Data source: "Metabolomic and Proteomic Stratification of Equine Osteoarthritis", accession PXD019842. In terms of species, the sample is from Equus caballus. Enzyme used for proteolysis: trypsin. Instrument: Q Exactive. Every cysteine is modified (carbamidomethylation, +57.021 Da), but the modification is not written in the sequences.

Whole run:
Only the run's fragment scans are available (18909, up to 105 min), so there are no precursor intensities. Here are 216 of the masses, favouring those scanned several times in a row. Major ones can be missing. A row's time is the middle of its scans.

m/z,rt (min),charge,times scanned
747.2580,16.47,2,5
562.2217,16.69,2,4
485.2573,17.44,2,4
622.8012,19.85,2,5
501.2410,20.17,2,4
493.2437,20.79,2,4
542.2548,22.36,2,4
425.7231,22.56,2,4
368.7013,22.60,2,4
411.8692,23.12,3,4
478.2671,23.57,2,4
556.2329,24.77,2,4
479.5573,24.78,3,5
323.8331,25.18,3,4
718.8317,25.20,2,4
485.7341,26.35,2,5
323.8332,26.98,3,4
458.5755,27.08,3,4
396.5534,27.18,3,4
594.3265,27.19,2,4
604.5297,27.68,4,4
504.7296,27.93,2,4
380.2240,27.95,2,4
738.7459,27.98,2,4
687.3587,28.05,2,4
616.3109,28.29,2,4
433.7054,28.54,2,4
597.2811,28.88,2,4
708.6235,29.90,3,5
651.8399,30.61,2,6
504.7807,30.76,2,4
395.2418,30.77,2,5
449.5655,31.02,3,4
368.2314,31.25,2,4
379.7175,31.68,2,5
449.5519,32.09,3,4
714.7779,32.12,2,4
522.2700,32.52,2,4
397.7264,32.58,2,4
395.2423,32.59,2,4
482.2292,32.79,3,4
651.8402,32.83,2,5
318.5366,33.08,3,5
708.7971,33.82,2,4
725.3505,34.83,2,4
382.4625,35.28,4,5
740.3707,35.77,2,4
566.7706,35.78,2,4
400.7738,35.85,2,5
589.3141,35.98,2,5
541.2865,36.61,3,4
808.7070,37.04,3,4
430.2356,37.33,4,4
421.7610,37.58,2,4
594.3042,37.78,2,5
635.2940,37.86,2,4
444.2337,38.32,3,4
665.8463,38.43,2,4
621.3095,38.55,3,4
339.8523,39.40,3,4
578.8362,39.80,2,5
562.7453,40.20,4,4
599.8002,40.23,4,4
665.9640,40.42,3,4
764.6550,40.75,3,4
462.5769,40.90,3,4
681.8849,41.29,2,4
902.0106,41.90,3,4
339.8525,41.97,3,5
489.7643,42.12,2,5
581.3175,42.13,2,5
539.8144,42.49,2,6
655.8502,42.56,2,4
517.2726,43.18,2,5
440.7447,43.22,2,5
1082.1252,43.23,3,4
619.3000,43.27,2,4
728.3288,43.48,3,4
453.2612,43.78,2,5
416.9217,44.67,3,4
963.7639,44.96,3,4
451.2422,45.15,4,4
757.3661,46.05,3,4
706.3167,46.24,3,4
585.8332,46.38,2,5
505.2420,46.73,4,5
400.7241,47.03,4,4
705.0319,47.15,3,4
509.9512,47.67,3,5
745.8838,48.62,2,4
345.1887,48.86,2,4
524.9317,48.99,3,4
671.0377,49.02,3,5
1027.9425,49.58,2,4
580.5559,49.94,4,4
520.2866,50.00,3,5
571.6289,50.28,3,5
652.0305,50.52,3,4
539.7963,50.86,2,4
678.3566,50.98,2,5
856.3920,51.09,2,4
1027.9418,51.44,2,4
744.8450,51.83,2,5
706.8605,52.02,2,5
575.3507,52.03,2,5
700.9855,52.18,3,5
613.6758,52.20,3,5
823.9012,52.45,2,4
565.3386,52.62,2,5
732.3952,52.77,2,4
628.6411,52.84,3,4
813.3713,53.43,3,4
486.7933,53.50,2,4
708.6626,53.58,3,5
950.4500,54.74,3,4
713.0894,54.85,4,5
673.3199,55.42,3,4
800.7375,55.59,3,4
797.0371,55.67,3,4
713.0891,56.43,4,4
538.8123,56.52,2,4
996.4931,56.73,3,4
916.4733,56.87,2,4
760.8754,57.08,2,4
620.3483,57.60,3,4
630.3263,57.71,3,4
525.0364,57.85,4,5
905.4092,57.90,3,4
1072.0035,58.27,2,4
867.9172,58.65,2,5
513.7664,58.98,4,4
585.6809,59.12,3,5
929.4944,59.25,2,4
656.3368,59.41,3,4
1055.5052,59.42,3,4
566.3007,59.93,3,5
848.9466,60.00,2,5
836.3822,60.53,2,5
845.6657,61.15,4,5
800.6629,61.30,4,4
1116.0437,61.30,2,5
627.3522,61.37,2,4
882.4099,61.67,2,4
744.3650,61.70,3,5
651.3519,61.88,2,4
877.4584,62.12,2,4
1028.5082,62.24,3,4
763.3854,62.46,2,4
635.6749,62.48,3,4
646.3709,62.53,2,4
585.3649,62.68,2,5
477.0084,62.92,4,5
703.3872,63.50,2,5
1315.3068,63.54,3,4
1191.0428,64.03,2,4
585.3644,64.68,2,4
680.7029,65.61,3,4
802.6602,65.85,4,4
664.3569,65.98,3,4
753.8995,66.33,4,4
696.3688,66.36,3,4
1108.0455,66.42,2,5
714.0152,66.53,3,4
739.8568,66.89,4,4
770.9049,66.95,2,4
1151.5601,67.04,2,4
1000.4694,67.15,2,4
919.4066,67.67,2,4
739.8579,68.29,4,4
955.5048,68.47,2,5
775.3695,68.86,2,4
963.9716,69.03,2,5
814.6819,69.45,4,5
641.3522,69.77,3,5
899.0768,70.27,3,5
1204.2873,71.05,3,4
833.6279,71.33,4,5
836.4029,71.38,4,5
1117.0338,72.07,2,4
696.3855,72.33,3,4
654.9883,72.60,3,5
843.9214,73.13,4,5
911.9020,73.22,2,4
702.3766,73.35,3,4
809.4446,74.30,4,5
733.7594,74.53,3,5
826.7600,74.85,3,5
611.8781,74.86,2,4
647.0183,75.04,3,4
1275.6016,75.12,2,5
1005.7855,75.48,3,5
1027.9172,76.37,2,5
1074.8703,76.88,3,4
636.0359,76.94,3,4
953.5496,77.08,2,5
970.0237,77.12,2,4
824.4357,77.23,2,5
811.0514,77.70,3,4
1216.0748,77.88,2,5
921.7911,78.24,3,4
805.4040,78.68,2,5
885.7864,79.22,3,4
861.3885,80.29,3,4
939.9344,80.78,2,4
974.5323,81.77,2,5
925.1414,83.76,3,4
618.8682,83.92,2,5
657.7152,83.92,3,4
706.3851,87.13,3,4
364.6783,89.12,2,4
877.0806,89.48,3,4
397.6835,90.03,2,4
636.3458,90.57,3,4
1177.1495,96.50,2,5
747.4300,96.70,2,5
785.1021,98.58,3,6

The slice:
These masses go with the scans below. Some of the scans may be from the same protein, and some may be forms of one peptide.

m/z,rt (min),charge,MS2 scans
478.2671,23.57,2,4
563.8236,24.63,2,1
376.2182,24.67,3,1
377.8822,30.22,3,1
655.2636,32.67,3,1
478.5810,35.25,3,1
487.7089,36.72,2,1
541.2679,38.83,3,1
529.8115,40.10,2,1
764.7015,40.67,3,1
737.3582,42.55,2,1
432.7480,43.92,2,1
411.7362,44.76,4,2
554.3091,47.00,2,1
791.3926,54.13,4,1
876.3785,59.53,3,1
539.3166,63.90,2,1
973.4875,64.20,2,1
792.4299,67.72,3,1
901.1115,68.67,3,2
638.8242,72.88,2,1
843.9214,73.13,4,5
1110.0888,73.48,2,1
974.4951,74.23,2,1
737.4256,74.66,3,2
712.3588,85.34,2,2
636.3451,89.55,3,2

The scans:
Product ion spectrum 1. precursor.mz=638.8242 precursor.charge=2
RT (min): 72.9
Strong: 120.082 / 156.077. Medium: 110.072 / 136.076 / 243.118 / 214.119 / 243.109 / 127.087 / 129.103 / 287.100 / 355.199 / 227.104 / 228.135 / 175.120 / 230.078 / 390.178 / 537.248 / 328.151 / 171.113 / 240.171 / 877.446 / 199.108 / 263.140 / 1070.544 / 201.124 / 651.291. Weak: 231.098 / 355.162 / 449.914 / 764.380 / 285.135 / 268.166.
Potential peptides:
1. IGNDLLNFFSH (0.99)
Matched peaks: {"110.072": "immonium H", "120.082": "immonium F", "156.077": "y1", "171.113": "b2", "228.135": "internal-LN", "230.078": "internal-ND", "243.109": "y2", "287.100": "internal-GND", "390.178": "y3", "537.248": "y4", "651.291": "y5", "764.380": "y6"}

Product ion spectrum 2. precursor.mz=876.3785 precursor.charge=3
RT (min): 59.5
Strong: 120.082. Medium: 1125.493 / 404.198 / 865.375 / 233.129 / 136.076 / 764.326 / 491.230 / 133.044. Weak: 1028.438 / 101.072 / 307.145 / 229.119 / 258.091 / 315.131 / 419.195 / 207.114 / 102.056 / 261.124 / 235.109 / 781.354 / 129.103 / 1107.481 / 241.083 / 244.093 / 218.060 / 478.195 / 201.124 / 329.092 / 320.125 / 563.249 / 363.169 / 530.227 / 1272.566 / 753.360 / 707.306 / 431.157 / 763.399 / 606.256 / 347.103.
Potential peptides:
1. YAQDFGVVEEGCFPYTGTDSPCK (0.99)
Matched peaks: {"101.072": "immonium Q", "102.056": "immonium E", "120.082": "immonium F", "129.103": "y1-H2O", "133.044": "immonium C(cam)", "136.076": "immonium Y", "201.124": "internal-VE-CO", "207.114": "a2", "218.060": "internal-GC", "229.119": "internal-VE", "233.129": "internal-PY-CO", "235.109": "b2", "244.093": "internal-QD", "258.091": "internal-PC", "261.124": "internal-PY", "307.145": "y2", "315.131": "internal-AQD", "320.125": "internal-DFG", "329.092": "internal-EGC-H2O", "347.103": "internal-EGC", "363.169": "b3", "404.198": "y3", "419.195": "internal-DFGV", "478.195": "b4", "491.230": "y4", "563.249": "y10++", "606.256": "y5", "707.306": "y6", "753.360": "a7", "764.326": "y7", "781.354": "b7", "865.375": "y8", "1028.438": "y9", "1107.481": "y10-H2O", "1125.493": "y10", "1272.566": "y11"}

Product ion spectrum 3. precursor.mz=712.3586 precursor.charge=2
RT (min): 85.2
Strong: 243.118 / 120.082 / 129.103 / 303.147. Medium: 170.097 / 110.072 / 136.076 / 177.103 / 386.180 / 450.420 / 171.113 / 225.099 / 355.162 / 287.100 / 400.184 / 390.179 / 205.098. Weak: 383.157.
Against scan 1, this peptide measures about 147.07 Da heavier. Recurring here: scan 1's b2. Moved by the same mass: that scan's y1 to 303.147 (y2 here), y2 to 390.179 (y3 here).
Potential peptides:
1. IGNDLLNFFSHF (0.85)
Matched peaks: {"110.072": "immonium H", "120.082": "immonium F", "171.113": "b2", "287.100": "internal-GND", "303.147": "y2", "383.157": "b4-NH3", "390.179": "y3", "400.184": "b4"}

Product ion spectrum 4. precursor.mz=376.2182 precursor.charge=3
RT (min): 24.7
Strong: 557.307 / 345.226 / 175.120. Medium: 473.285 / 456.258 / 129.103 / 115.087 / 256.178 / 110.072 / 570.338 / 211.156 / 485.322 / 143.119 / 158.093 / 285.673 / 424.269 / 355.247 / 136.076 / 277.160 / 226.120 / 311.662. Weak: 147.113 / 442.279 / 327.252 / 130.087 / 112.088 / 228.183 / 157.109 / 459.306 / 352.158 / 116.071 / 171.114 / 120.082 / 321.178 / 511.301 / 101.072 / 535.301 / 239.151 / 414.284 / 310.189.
Potential peptides:
1. RVVSDPQGIR (0.99)
Matched peaks: {"101.072": "immonium Q", "112.088": "immonium R-NH3", "143.119": "internal-GI-CO", "157.109": "y1-H2O", "158.093": "y1-NH3", "171.114": "internal-GI", "175.120": "y1", "226.120": "internal-PQ", "228.183": "a2", "239.151": "b2-NH3", "256.178": "b2", "277.160": "y5-NH3++", "285.673": "y5++", "327.252": "a3", "345.226": "y3", "355.247": "b3", "414.284": "a4", "424.269": "b4-H2O", "442.279": "b4", "456.258": "y4-NH3", "473.285": "y4", "557.307": "b5", "570.338": "y5"}

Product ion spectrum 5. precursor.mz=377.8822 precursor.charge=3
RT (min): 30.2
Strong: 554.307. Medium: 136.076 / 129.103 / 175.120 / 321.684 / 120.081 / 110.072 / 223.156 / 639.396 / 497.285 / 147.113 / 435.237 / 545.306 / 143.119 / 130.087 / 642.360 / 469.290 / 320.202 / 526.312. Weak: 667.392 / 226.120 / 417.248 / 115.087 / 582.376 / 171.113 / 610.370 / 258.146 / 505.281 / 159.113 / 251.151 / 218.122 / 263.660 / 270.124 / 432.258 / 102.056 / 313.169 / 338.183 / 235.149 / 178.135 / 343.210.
Potential peptides:
1. SVRPGLSPYR (0.99)
Matched peaks: {"136.076": "immonium Y", "159.113": "a2", "175.120": "y1", "218.122": "y3++", "258.146": "internal-GLS", "338.183": "y2", "343.210": "b3", "435.237": "y3", "469.290": "a5", "497.285": "b5", "582.376": "a6", "610.370": "b6"}

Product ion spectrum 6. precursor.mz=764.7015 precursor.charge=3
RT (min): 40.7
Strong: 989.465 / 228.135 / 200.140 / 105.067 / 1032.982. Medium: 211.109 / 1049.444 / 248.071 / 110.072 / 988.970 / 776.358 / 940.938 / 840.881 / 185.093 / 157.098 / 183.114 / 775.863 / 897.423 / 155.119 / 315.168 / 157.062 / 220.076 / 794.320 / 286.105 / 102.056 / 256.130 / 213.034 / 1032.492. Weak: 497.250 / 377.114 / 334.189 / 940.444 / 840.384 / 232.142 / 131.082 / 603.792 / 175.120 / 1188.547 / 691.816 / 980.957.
Potential peptides:
1. NLSPSLESCVPDRGQQYQ(deam)GR (0.35)
2. NLSPSLESCVPDRGQ(deam)QYQGR (0.25)
3. NLSPSLESCVPDRGQQ(deam)YQGR (0.25)
Matched peaks, taking the likeliest candidate: {"102.056": "immonium E", "157.098": "internal-SP-CO", "175.120": "y1", "185.093": "internal-SP", "200.140": "a2", "211.109": "b2-NH3", "220.076": "internal-SC-CO", "228.135": "b2", "232.142": "y2", "248.071": "internal-SC", "315.168": "b3", "377.114": "internal-ESC", "497.250": "y8++", "776.358": "y13++", "840.881": "y14++", "897.423": "y15++", "940.938": "y16++", "980.957": "y17-NH3++", "989.465": "y17++", "1032.982": "y18++", "1188.547": "y10-NH3"}

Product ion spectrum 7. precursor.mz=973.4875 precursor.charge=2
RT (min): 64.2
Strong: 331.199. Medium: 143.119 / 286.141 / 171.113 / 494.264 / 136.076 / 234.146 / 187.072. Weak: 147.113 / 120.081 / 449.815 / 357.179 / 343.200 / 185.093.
Potential peptides:
1. GIDASDYQTIQIFYPSK (0.90)
Matched peaks: {"120.081": "immonium F", "136.076": "immonium Y", "143.119": "a2", "147.113": "y1", "171.113": "b2", "185.093": "internal-PS", "187.072": "internal-DA", "234.146": "y2", "286.141": "b3", "331.199": "y3", "343.200": "internal-QTI", "357.179": "b4", "494.264": "y4"}

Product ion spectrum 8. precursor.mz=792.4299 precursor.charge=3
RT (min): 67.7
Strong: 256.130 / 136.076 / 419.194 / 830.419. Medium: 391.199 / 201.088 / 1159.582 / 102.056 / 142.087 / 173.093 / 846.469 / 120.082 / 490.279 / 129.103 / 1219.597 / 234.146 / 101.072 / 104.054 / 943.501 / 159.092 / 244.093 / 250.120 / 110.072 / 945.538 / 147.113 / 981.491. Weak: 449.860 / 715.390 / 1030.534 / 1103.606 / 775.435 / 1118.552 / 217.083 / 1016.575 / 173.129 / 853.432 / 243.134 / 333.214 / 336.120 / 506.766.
Potential peptides:
1. RVFSPGADLSELSAVASNLQVSK (0.99)
Matched peaks: {"101.072": "immonium Q", "102.056": "immonium E", "120.082": "immonium F", "129.103": "y1-H2O", "147.113": "y1", "234.146": "y2", "244.093": "internal-GAD", "333.214": "y3", "490.279": "b4", "506.766": "b10-H2O++", "715.390": "b7", "775.435": "y7", "830.419": "b8", "846.469": "y8", "943.501": "b9", "945.538": "y9", "1016.575": "y10", "1030.534": "b10", "1103.606": "y11", "1159.582": "b11"}
Probably co-isolated: AEMADQAAAWLTHQAGFQGAFR (3+, m/z 793.05): b2 201.088, y8 853.432, y9 981.491, y10 1118.552, y11 1219.597

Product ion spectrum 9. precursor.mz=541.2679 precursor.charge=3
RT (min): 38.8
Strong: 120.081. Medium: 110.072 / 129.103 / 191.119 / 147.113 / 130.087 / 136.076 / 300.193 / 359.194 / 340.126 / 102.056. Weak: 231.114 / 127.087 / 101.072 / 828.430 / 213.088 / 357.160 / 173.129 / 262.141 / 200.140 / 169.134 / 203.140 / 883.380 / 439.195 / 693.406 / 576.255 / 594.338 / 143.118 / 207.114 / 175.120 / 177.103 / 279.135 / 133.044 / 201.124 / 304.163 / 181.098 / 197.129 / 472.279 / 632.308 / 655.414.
Potential peptides:
1. AFSDHVHPVCLPDK (0.90)
Matched peaks: {"110.072": "immonium H", "120.081": "immonium F", "129.103": "y1-H2O", "130.087": "y1-NH3", "133.044": "immonium C(cam)", "147.113": "y1", "169.134": "internal-PV-CO", "191.119": "a2", "197.129": "internal-PV", "213.088": "internal-PD", "262.141": "y2", "340.126": "internal-SDH", "357.160": "internal-PVC", "359.194": "y3", "439.195": "internal-SDHV", "472.279": "y4", "632.308": "y5", "828.430": "y7"}

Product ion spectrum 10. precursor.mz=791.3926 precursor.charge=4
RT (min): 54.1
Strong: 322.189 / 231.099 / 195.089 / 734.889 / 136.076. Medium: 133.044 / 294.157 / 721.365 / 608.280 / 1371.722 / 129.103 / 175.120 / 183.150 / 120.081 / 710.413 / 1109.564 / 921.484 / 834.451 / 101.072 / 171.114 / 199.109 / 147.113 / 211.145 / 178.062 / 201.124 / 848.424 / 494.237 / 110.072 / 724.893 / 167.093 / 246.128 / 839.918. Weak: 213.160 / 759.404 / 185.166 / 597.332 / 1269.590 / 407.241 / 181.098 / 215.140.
Potential peptides:
1. GHVLFRPTVGQQQSCPTCSTSLLNGDFR (0.99)
Matched peaks: {"101.072": "immonium Q", "110.072": "immonium H", "120.081": "immonium F", "133.044": "immonium C(cam)", "167.093": "a2", "171.114": "internal-PT-CO", "175.120": "y1", "181.098": "internal-PT-H2O", "185.166": "internal-VL-CO", "195.089": "b2", "199.109": "internal-PT", "201.124": "internal-TV", "213.160": "internal-VL", "294.157": "b3", "322.189": "y2", "407.241": "b4", "494.237": "y4", "608.280": "y5", "710.413": "b6", "721.365": "y6", "724.893": "b13++", "759.404": "b14-H2O++", "834.451": "y7", "839.918": "b15-NH3++", "848.424": "b15++", "921.484": "y8", "1109.564": "y10", "1269.590": "y11"}

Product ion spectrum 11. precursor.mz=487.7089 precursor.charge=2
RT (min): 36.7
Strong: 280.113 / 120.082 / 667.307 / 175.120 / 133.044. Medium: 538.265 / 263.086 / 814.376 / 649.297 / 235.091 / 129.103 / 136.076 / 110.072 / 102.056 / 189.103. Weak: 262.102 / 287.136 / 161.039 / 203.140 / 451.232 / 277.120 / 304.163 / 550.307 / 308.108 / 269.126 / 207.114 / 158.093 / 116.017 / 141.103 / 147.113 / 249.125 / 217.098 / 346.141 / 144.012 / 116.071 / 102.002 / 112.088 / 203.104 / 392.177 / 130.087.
Potential peptides:
1. CFESFER (0.99)
Matched peaks: {"102.056": "immonium E", "112.088": "immonium R-NH3", "120.082": "immonium F", "133.044": "a1", "158.093": "y1-NH3", "175.120": "y1", "249.125": "internal-FE-CO", "277.120": "internal-FE", "280.113": "a2", "287.136": "y2-NH3", "304.163": "y2", "308.108": "b2", "451.232": "y3", "538.265": "y4", "649.297": "y5-H2O", "667.307": "y5", "814.376": "y6"}

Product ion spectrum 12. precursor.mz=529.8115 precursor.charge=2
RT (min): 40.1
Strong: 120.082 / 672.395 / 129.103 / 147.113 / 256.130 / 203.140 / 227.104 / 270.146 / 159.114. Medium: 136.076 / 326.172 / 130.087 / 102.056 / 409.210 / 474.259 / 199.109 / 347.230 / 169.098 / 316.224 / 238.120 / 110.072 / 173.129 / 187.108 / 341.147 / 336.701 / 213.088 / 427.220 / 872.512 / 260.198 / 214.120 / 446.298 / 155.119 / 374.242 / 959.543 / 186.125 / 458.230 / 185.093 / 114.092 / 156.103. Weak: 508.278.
Potential peptides:
1. VSSLPEVTVK (0.99)
Matched peaks: {"102.056": "immonium E", "129.103": "y1-H2O", "130.087": "y1-NH3", "147.113": "y1", "159.114": "a2", "169.098": "b2-H2O", "187.108": "b2", "256.130": "b3-H2O", "326.172": "internal-PEV", "336.701": "y6++", "347.230": "y3", "427.220": "internal-SLPE", "446.298": "y4", "672.395": "y6", "872.512": "y8", "959.543": "y9"}

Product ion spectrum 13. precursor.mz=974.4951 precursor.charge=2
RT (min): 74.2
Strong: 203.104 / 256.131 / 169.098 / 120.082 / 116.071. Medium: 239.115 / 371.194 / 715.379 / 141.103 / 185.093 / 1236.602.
Potential peptides:
1. THYSLITSFGELDLPASP (0.90)
Matched peaks: {"116.071": "y1", "120.082": "immonium F", "141.103": "internal-PA-CO", "169.098": "internal-PA", "185.093": "y2-H2O", "203.104": "y2", "239.115": "b2", "256.131": "y3-H2O", "371.194": "y4", "715.379": "b6", "1236.602": "b11"}

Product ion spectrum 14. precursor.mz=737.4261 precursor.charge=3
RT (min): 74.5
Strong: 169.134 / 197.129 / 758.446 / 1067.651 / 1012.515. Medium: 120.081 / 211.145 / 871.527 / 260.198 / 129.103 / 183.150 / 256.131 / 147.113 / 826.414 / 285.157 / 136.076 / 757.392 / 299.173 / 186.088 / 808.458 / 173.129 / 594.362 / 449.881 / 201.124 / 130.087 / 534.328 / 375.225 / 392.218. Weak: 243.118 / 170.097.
Potential peptides:
1. IPITCTASVSLPVIGQVVDLK (0.90)
Matched peaks: {"129.103": "y1-H2O", "130.087": "y1-NH3", "147.113": "y1", "169.134": "internal-PV-CO", "173.129": "internal-SL-CO", "183.150": "a2", "186.088": "internal-GQ", "197.129": "internal-PV", "201.124": "internal-SL", "211.145": "b2", "260.198": "y2", "285.157": "internal-GQV", "299.173": "internal-IGQ", "375.225": "y3", "534.328": "y10++", "594.362": "internal-PVIGQV", "757.392": "b7", "758.446": "y7", "826.414": "b8-H2O", "871.527": "y8", "1012.515": "b10-H2O", "1067.651": "y10"}

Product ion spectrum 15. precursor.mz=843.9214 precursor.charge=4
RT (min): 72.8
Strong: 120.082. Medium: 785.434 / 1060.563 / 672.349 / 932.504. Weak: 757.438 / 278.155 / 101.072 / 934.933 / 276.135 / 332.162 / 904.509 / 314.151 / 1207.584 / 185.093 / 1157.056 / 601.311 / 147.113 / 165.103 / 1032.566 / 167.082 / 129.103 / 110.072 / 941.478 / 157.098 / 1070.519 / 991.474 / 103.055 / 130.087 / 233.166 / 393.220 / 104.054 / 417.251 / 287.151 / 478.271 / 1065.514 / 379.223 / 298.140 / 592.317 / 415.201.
Potential peptides:
1. FRAPEALFQPSFLGMESSGIHETTFNSIMK (0.90)
Matched peaks: {"101.072": "immonium Q", "104.054": "immonium M", "110.072": "immonium H", "120.082": "immonium F", "129.103": "y1-H2O", "130.087": "y1-NH3", "147.113": "y1", "157.098": "internal-PS-CO", "167.082": "internal-PS-H2O", "185.093": "internal-PS", "276.135": "internal-FQ", "278.155": "y2", "287.151": "b2-NH3", "298.140": "internal-APE", "314.151": "internal-PSF-H2O", "332.162": "internal-PSF", "393.220": "b7++", "478.271": "y4", "592.317": "y5", "601.311": "b5", "672.349": "b6", "757.438": "a7", "785.434": "b7", "904.509": "a8", "932.504": "b8", "934.933": "y17++", "941.478": "y8", "991.474": "y18++", "1032.566": "a9", "1060.563": "b9", "1070.519": "y9", "1157.056": "y21++", "1207.584": "y10"}

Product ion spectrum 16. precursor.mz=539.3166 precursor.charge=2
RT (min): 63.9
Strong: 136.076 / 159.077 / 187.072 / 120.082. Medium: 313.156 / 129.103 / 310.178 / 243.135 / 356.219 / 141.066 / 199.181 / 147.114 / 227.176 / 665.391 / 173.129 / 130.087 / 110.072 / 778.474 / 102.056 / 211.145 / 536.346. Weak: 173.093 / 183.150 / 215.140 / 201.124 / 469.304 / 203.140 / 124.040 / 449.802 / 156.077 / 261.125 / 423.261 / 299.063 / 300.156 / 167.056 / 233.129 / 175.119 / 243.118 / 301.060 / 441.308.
Potential peptides:
1. GELLELLYK (0.99)
Matched peaks: {"102.056": "immonium E", "129.103": "y1-H2O", "130.087": "y1-NH3", "136.076": "immonium Y", "147.114": "y1", "159.077": "a2", "187.072": "b2", "199.181": "internal-LL-CO", "215.140": "internal-EL-CO", "227.176": "internal-LL", "243.135": "internal-EL", "300.156": "b3", "310.178": "y2", "356.219": "internal-ELL", "423.261": "y3", "469.304": "internal-LLEL", "536.346": "y4", "665.391": "y5", "778.474": "y6"}

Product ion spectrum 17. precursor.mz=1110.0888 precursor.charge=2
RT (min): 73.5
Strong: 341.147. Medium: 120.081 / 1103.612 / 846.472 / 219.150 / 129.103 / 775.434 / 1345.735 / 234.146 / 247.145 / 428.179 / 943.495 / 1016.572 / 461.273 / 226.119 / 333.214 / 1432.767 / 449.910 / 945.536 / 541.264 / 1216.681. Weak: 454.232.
Compared with scan 8, the neutral mass is about 156.10 Da lighter. The peaks in common include that scan's y2, y3, y7, y8, y9, y10 and y11.
Potential peptides:
1. VFSPGADLSELSAVASNLQVSK (0.99)
Matched peaks: {"120.081": "immonium F", "129.103": "y1-H2O", "219.150": "a2", "226.119": "internal-PGA", "234.146": "y2", "247.145": "b2", "333.214": "y3", "341.147": "internal-PGAD", "454.232": "internal-PGADL", "461.273": "y4", "541.264": "internal-PGADLS", "775.434": "y7", "846.472": "y8", "943.495": "y19++", "945.536": "y9", "1016.572": "y10", "1103.612": "y11", "1216.681": "y12", "1345.735": "y13", "1432.767": "y14"}

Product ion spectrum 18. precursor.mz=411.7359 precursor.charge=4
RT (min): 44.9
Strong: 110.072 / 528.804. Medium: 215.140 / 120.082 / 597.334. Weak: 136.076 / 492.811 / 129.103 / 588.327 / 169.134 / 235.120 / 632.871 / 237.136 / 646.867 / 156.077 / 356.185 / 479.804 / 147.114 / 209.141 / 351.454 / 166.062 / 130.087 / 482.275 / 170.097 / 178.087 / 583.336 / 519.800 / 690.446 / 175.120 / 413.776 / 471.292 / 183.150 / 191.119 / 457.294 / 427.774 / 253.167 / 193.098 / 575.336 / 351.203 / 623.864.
Potential peptides:
1. LRRPIAFSDHVHPV (0.99)
Matched peaks: {"110.072": "immonium H", "120.082": "immonium F", "175.120": "b4+++", "209.141": "internal-HV-CO", "215.140": "y2", "235.120": "y6+++", "237.136": "internal-HV", "253.167": "b2-NH3", "427.774": "b7++", "471.292": "b8++", "519.800": "b9-H2O++", "528.804": "b9++", "588.327": "y5", "597.334": "b10++", "646.867": "b11++", "690.446": "b6-NH3"}

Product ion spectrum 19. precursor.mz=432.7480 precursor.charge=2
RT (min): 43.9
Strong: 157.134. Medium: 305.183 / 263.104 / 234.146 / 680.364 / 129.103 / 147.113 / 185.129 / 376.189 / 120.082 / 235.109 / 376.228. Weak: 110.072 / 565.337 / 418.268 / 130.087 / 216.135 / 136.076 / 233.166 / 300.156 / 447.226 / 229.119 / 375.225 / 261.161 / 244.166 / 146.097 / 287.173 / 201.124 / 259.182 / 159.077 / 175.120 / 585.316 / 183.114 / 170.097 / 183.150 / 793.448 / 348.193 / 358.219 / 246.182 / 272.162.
Potential peptides:
1. ALDFIASK (0.99)
Matched peaks: {"120.082": "immonium F", "129.103": "y1-H2O", "130.087": "y1-NH3", "147.113": "y1", "157.134": "a2", "159.077": "internal-AS", "185.129": "b2", "201.124": "y4-NH3++", "216.135": "y2-H2O", "229.119": "internal-LD", "233.166": "internal-FI-CO", "234.146": "y2", "235.109": "internal-DF-CO", "261.161": "internal-FI", "263.104": "internal-DF", "272.162": "a3", "287.173": "y3-H2O", "300.156": "b3", "305.183": "y3", "376.189": "internal-LDF", "418.268": "y4", "447.226": "b4", "565.337": "y5", "680.364": "y6", "793.448": "y7"}

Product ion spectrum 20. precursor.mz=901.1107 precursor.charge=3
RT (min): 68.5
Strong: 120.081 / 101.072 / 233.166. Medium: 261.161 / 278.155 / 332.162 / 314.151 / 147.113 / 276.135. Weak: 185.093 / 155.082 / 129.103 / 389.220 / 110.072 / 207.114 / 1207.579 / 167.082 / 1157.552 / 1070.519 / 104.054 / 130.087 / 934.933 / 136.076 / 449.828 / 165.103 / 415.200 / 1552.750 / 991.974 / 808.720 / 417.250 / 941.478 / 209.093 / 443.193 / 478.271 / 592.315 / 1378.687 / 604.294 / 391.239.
Compared with scan 15, this peptide measures about 671.35 Da lighter. Recurring here: scan 15's y1, y2, y4, y5, y8, y9, y10 and y17++. Shifted by that mass: that scan's b8 to 261.161 (b2 here), b9 to 389.220 (b3 here).
Potential peptides:
1. LFQPSFLGMESSGIHETTFNSIMK (0.90)
Matched peaks: {"101.072": "immonium Q", "104.054": "immonium M", "110.072": "immonium H", "120.081": "immonium F", "129.103": "y1-H2O", "130.087": "y1-NH3", "147.113": "y1", "167.082": "internal-PS-H2O", "185.093": "internal-PS", "233.166": "a2", "261.161": "b2", "276.135": "internal-FQ", "278.155": "y2", "314.151": "internal-PSF-H2O", "332.162": "internal-PSF", "389.220": "b3", "391.239": "y3", "478.271": "y4", "592.315": "y5", "604.294": "y10++", "934.933": "y17++", "941.478": "y8", "1070.519": "y9", "1207.579": "y10"}

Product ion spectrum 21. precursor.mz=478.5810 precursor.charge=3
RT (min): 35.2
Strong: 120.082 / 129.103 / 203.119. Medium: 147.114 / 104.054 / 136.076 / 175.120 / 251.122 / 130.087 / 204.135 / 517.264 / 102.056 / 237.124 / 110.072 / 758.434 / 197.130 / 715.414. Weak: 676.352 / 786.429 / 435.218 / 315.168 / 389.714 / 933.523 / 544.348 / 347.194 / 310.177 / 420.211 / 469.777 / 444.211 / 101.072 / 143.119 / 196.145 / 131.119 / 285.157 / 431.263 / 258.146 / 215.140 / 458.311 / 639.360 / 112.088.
Potential peptides:
1. LSNRPAFMPSEGK (0.85)
2. ISNRPAFMPSEGK (0.10)
Matched peaks, taking the likeliest candidate: {"102.056": "immonium E", "104.054": "immonium M", "112.088": "immonium R-NH3", "120.082": "immonium F", "129.103": "y1-H2O", "130.087": "y1-NH3", "147.114": "y1", "204.135": "y2", "315.168": "b3", "420.211": "y4", "517.264": "y5", "639.360": "b6", "758.434": "a7", "786.429": "b7"}

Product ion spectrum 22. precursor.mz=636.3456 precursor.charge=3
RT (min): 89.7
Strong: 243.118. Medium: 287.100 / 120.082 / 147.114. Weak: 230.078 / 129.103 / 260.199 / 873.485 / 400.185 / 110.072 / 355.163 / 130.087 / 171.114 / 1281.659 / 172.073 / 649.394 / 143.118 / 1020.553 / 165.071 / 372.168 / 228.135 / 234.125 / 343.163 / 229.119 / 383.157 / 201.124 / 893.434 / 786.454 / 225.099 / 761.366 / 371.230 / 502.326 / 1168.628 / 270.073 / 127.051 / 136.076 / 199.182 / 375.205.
Compared with scan 3, the neutral mass is about 483.31 Da heavier. The peaks in common include that scan's b2 and b4. Moved by the same mass: that scan's y2 to 786.454 (y6 here), y3 to 873.485 (y7 here).
Potential peptides:
1. IGNDLLNFFSHFIELK (0.99)
Matched peaks: {"110.072": "immonium H", "120.082": "immonium F", "129.103": "y1-H2O", "130.087": "y1-NH3", "143.118": "a2", "147.114": "y1", "171.114": "b2", "260.199": "y2", "287.100": "internal-GND", "343.163": "internal-NDL", "371.230": "y3-H2O", "372.168": "internal-FSH", "375.205": "internal-LNF", "383.157": "b4-NH3", "400.185": "b4", "502.326": "y4", "649.394": "y5", "786.454": "y6", "873.485": "y7", "1020.553": "y8", "1281.659": "y10"}

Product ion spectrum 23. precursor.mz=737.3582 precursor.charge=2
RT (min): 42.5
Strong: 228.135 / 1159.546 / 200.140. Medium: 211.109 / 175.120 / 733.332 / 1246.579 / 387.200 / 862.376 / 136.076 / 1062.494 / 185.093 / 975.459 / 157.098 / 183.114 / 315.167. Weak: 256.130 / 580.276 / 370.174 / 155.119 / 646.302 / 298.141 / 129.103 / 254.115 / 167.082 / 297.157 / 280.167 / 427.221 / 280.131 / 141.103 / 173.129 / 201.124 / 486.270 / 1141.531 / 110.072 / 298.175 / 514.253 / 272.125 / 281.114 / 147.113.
Potential peptides:
1. NLSPSLESCVPDR (0.99)
Matched peaks: {"157.098": "internal-SP-CO", "167.082": "internal-SP-H2O", "173.129": "internal-LS-CO", "175.120": "y1", "183.114": "internal-LS-H2O", "185.093": "internal-SP", "200.140": "a2", "201.124": "internal-LS", "211.109": "b2-NH3", "228.135": "b2", "254.115": "internal-SPS-H2O", "272.125": "internal-SPS", "280.167": "internal-LSP-H2O", "297.157": "b3-H2O", "298.141": "b3-NH3", "298.175": "internal-LSP", "315.167": "b3", "370.174": "y3-NH3", "387.200": "y3", "427.221": "internal-PSLE", "486.270": "y4", "514.253": "internal-PSLES", "580.276": "y10++", "646.302": "y5", "733.332": "y6", "862.376": "y7", "975.459": "y8", "1062.494": "y9", "1141.531": "y10-H2O", "1159.546": "y10", "1246.579": "y11"}

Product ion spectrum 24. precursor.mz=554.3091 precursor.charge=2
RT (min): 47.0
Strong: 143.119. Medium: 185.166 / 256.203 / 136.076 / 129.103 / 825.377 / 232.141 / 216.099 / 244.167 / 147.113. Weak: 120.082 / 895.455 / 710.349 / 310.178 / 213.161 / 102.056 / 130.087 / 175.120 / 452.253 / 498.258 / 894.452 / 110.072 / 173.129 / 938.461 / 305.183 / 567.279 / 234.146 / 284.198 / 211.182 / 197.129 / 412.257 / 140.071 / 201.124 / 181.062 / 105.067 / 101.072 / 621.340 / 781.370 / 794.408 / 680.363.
Potential peptides:
1. LVTNLDFASK (0.99)
Matched peaks: {"120.082": "immonium F", "129.103": "y1-H2O", "130.087": "y1-NH3", "147.113": "y1", "185.166": "a2", "213.161": "b2", "234.146": "y2", "305.183": "y3", "452.253": "y4", "567.279": "y5", "680.363": "y6", "794.408": "y7", "895.455": "y8"}

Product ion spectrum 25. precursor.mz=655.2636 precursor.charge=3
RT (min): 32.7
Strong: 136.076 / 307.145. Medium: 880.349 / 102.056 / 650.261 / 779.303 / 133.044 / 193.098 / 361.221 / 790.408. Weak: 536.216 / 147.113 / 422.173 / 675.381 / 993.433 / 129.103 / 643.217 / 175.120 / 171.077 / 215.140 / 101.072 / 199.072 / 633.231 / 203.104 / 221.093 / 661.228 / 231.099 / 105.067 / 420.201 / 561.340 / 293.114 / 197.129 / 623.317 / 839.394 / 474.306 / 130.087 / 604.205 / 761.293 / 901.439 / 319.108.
Potential peptides:
1. ESSCGTGYELTENNDCK (0.99)
Matched peaks: {"102.056": "a1", "129.103": "y1-H2O", "130.087": "y1-NH3", "133.044": "immonium C(cam)", "136.076": "immonium Y", "147.113": "y1", "193.098": "internal-GY-CO", "197.129": "internal-LT-H2O", "199.072": "b2-H2O", "203.104": "internal-TE-CO", "215.140": "internal-LT", "221.093": "internal-GY", "231.099": "internal-TE", "293.114": "internal-YE", "307.145": "y2", "319.108": "internal-CGT", "422.173": "y3", "536.216": "y4", "604.205": "b6-H2O", "633.231": "y5-NH3", "650.261": "y5", "661.228": "b7-H2O", "761.293": "y6-H2O", "779.303": "y6", "880.349": "y7", "993.433": "y8"}

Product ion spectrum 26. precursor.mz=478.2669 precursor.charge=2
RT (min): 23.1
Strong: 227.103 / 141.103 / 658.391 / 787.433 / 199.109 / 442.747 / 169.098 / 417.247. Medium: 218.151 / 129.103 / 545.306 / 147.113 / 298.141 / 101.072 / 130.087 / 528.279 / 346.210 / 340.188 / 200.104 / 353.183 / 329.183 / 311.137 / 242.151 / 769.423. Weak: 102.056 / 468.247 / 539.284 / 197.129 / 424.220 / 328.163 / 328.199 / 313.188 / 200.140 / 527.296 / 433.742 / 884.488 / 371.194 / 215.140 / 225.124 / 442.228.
Potential peptides:
1. APELQAQAK (0.99)
Matched peaks: {"101.072": "immonium Q", "102.056": "immonium E", "129.103": "y1-H2O", "130.087": "y1-NH3", "141.103": "a2", "147.113": "y1", "169.098": "b2", "199.109": "internal-PE-CO", "200.104": "internal-QA", "200.140": "y2-H2O", "218.151": "y2", "227.103": "internal-PE", "242.151": "internal-LQ", "298.141": "b3", "313.188": "internal-LQA", "328.163": "internal-QAQ", "328.199": "y3-H2O", "329.183": "y3-NH3", "340.188": "internal-PEL", "346.210": "y3", "353.183": "internal-ELQ-H2O", "371.194": "internal-ELQ", "417.247": "y4", "433.742": "y8-H2O++", "442.228": "internal-ELQA", "442.747": "y8++", "468.247": "internal-PELQ", "528.279": "y5-NH3", "539.284": "b5", "545.306": "y5", "658.391": "y6", "769.423": "y7-H2O", "787.433": "y7", "884.488": "y8"}

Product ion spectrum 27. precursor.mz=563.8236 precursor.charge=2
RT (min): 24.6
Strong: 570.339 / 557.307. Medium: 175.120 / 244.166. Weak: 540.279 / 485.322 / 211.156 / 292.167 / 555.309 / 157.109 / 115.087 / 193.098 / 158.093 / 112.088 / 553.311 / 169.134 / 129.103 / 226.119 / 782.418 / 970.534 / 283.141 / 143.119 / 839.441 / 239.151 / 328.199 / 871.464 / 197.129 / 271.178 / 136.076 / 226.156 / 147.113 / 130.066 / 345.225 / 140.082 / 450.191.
The same neutral mass as scan 4, in a different charge state and at about the same time. Recurring here: scan 4's b5, y1, y3 and y5.
Potential peptides:
1. RVVSDPQGIR (0.99)
Matched peaks: {"112.088": "immonium R-NH3", "157.109": "y1-H2O", "158.093": "y1-NH3", "175.120": "y1", "226.119": "internal-PQ", "239.151": "b2-NH3", "271.178": "y2-NH3", "283.141": "internal-PQG", "328.199": "y3-NH3", "345.225": "y3", "540.279": "b5-NH3", "553.311": "y5-NH3", "555.309": "prec-NH3++", "557.307": "b5", "570.339": "y5", "782.418": "b7", "839.441": "b8", "871.464": "y8", "970.534": "y9"}

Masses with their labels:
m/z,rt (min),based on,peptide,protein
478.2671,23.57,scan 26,APELQAQAK,APOA2
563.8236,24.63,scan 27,RVVSDPQGIR,LYZ
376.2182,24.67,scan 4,RVVSDPQGIR,LYZ
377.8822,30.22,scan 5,SVRPGLSPYR,GANAB
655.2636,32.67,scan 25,ESSCGTGYELTENNDCK,FBLN1
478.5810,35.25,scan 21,LSNRPAFMPSEGK,ACTN4
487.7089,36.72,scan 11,CFESFER,SMB domain-containing protein (F6VTD3)
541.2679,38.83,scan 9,AFSDHVHPVCLPDK,Prothrombin (F7BFJ1)
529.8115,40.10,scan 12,VSSLPEVTVK,CTSD
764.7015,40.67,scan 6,NLSPSLESCVPDRGQQYQ(deam)GR (site uncertain),Prothrombin (F7BFJ1)
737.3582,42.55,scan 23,NLSPSLESCVPDR,Prothrombin (F7BFJ1)
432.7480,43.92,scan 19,ALDFIASK,ACTN4
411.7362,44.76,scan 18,LRRPIAFSDHVHPV,Prothrombin (F7BFJ1)
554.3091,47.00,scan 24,LVTNLDFASK,HEXA
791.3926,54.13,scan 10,GHVLFRPTVGQQQSCPTCSTSLLNGDFR,ITIH1
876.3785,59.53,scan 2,YAQDFGVVEEGCFPYTGTDSPCK,CTSC
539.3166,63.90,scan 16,GELLELLYK,ADA
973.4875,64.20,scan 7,GIDASDYQTIQIFYPSK,PREP
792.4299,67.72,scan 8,RVFSPGADLSELSAVASNLQVSK,SERPINA10
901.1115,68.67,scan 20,LFQPSFLGMESSGIHETTFNSIMK,a variant or close relative of ACTB
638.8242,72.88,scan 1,IGNDLLNFFSH,APOA2
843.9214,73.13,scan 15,FRAPEALFQPSFLGMESSGIHETTFNSIMK,a variant or close relative of ACTB
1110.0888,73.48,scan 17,VFSPGADLSELSAVASNLQVSK,SERPINA10
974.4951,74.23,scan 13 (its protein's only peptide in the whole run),THYSLITSFGELDLPASP,ENOPH1 (rests on one peptide)
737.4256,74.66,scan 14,IPITCTASVSLPVIGQVVDLK,BPIFA2
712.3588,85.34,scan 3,IGNDLLNFFSHF,APOA2
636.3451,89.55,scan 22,IGNDLLNFFSHFIELK,APOA2

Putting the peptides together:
- Scans 1, 3, 22 and 26: 4 peptides of Apolipoprotein A-II (APOA2, P83704). These scans cover residues 31-39 and 56-71 of its 76 residues.
- Scans 6, 9, 18 and 23: 4 peptides of Prothrombin (F2, F7BFJ1). These scans cover residues 205-224 and 468-486 of its 622 residues.
- Scans 8 and 17: 2 peptides of Serpin family A member 10 (SERPINA10, A0A5F5Q4D2). These scans cover residues 391-413 of its 476 residues.
- Scans 15 and 20: 2 peptides of Actin, cytoplasmic 1 (ACTB, P60708) or of its close relatives.
- Scans 19 and 21: 2 peptides of F-actin cross-linking protein (ACTN4, A0A3Q2I5S8). These scans cover residues 115-122 and 366-378 of its 906 residues.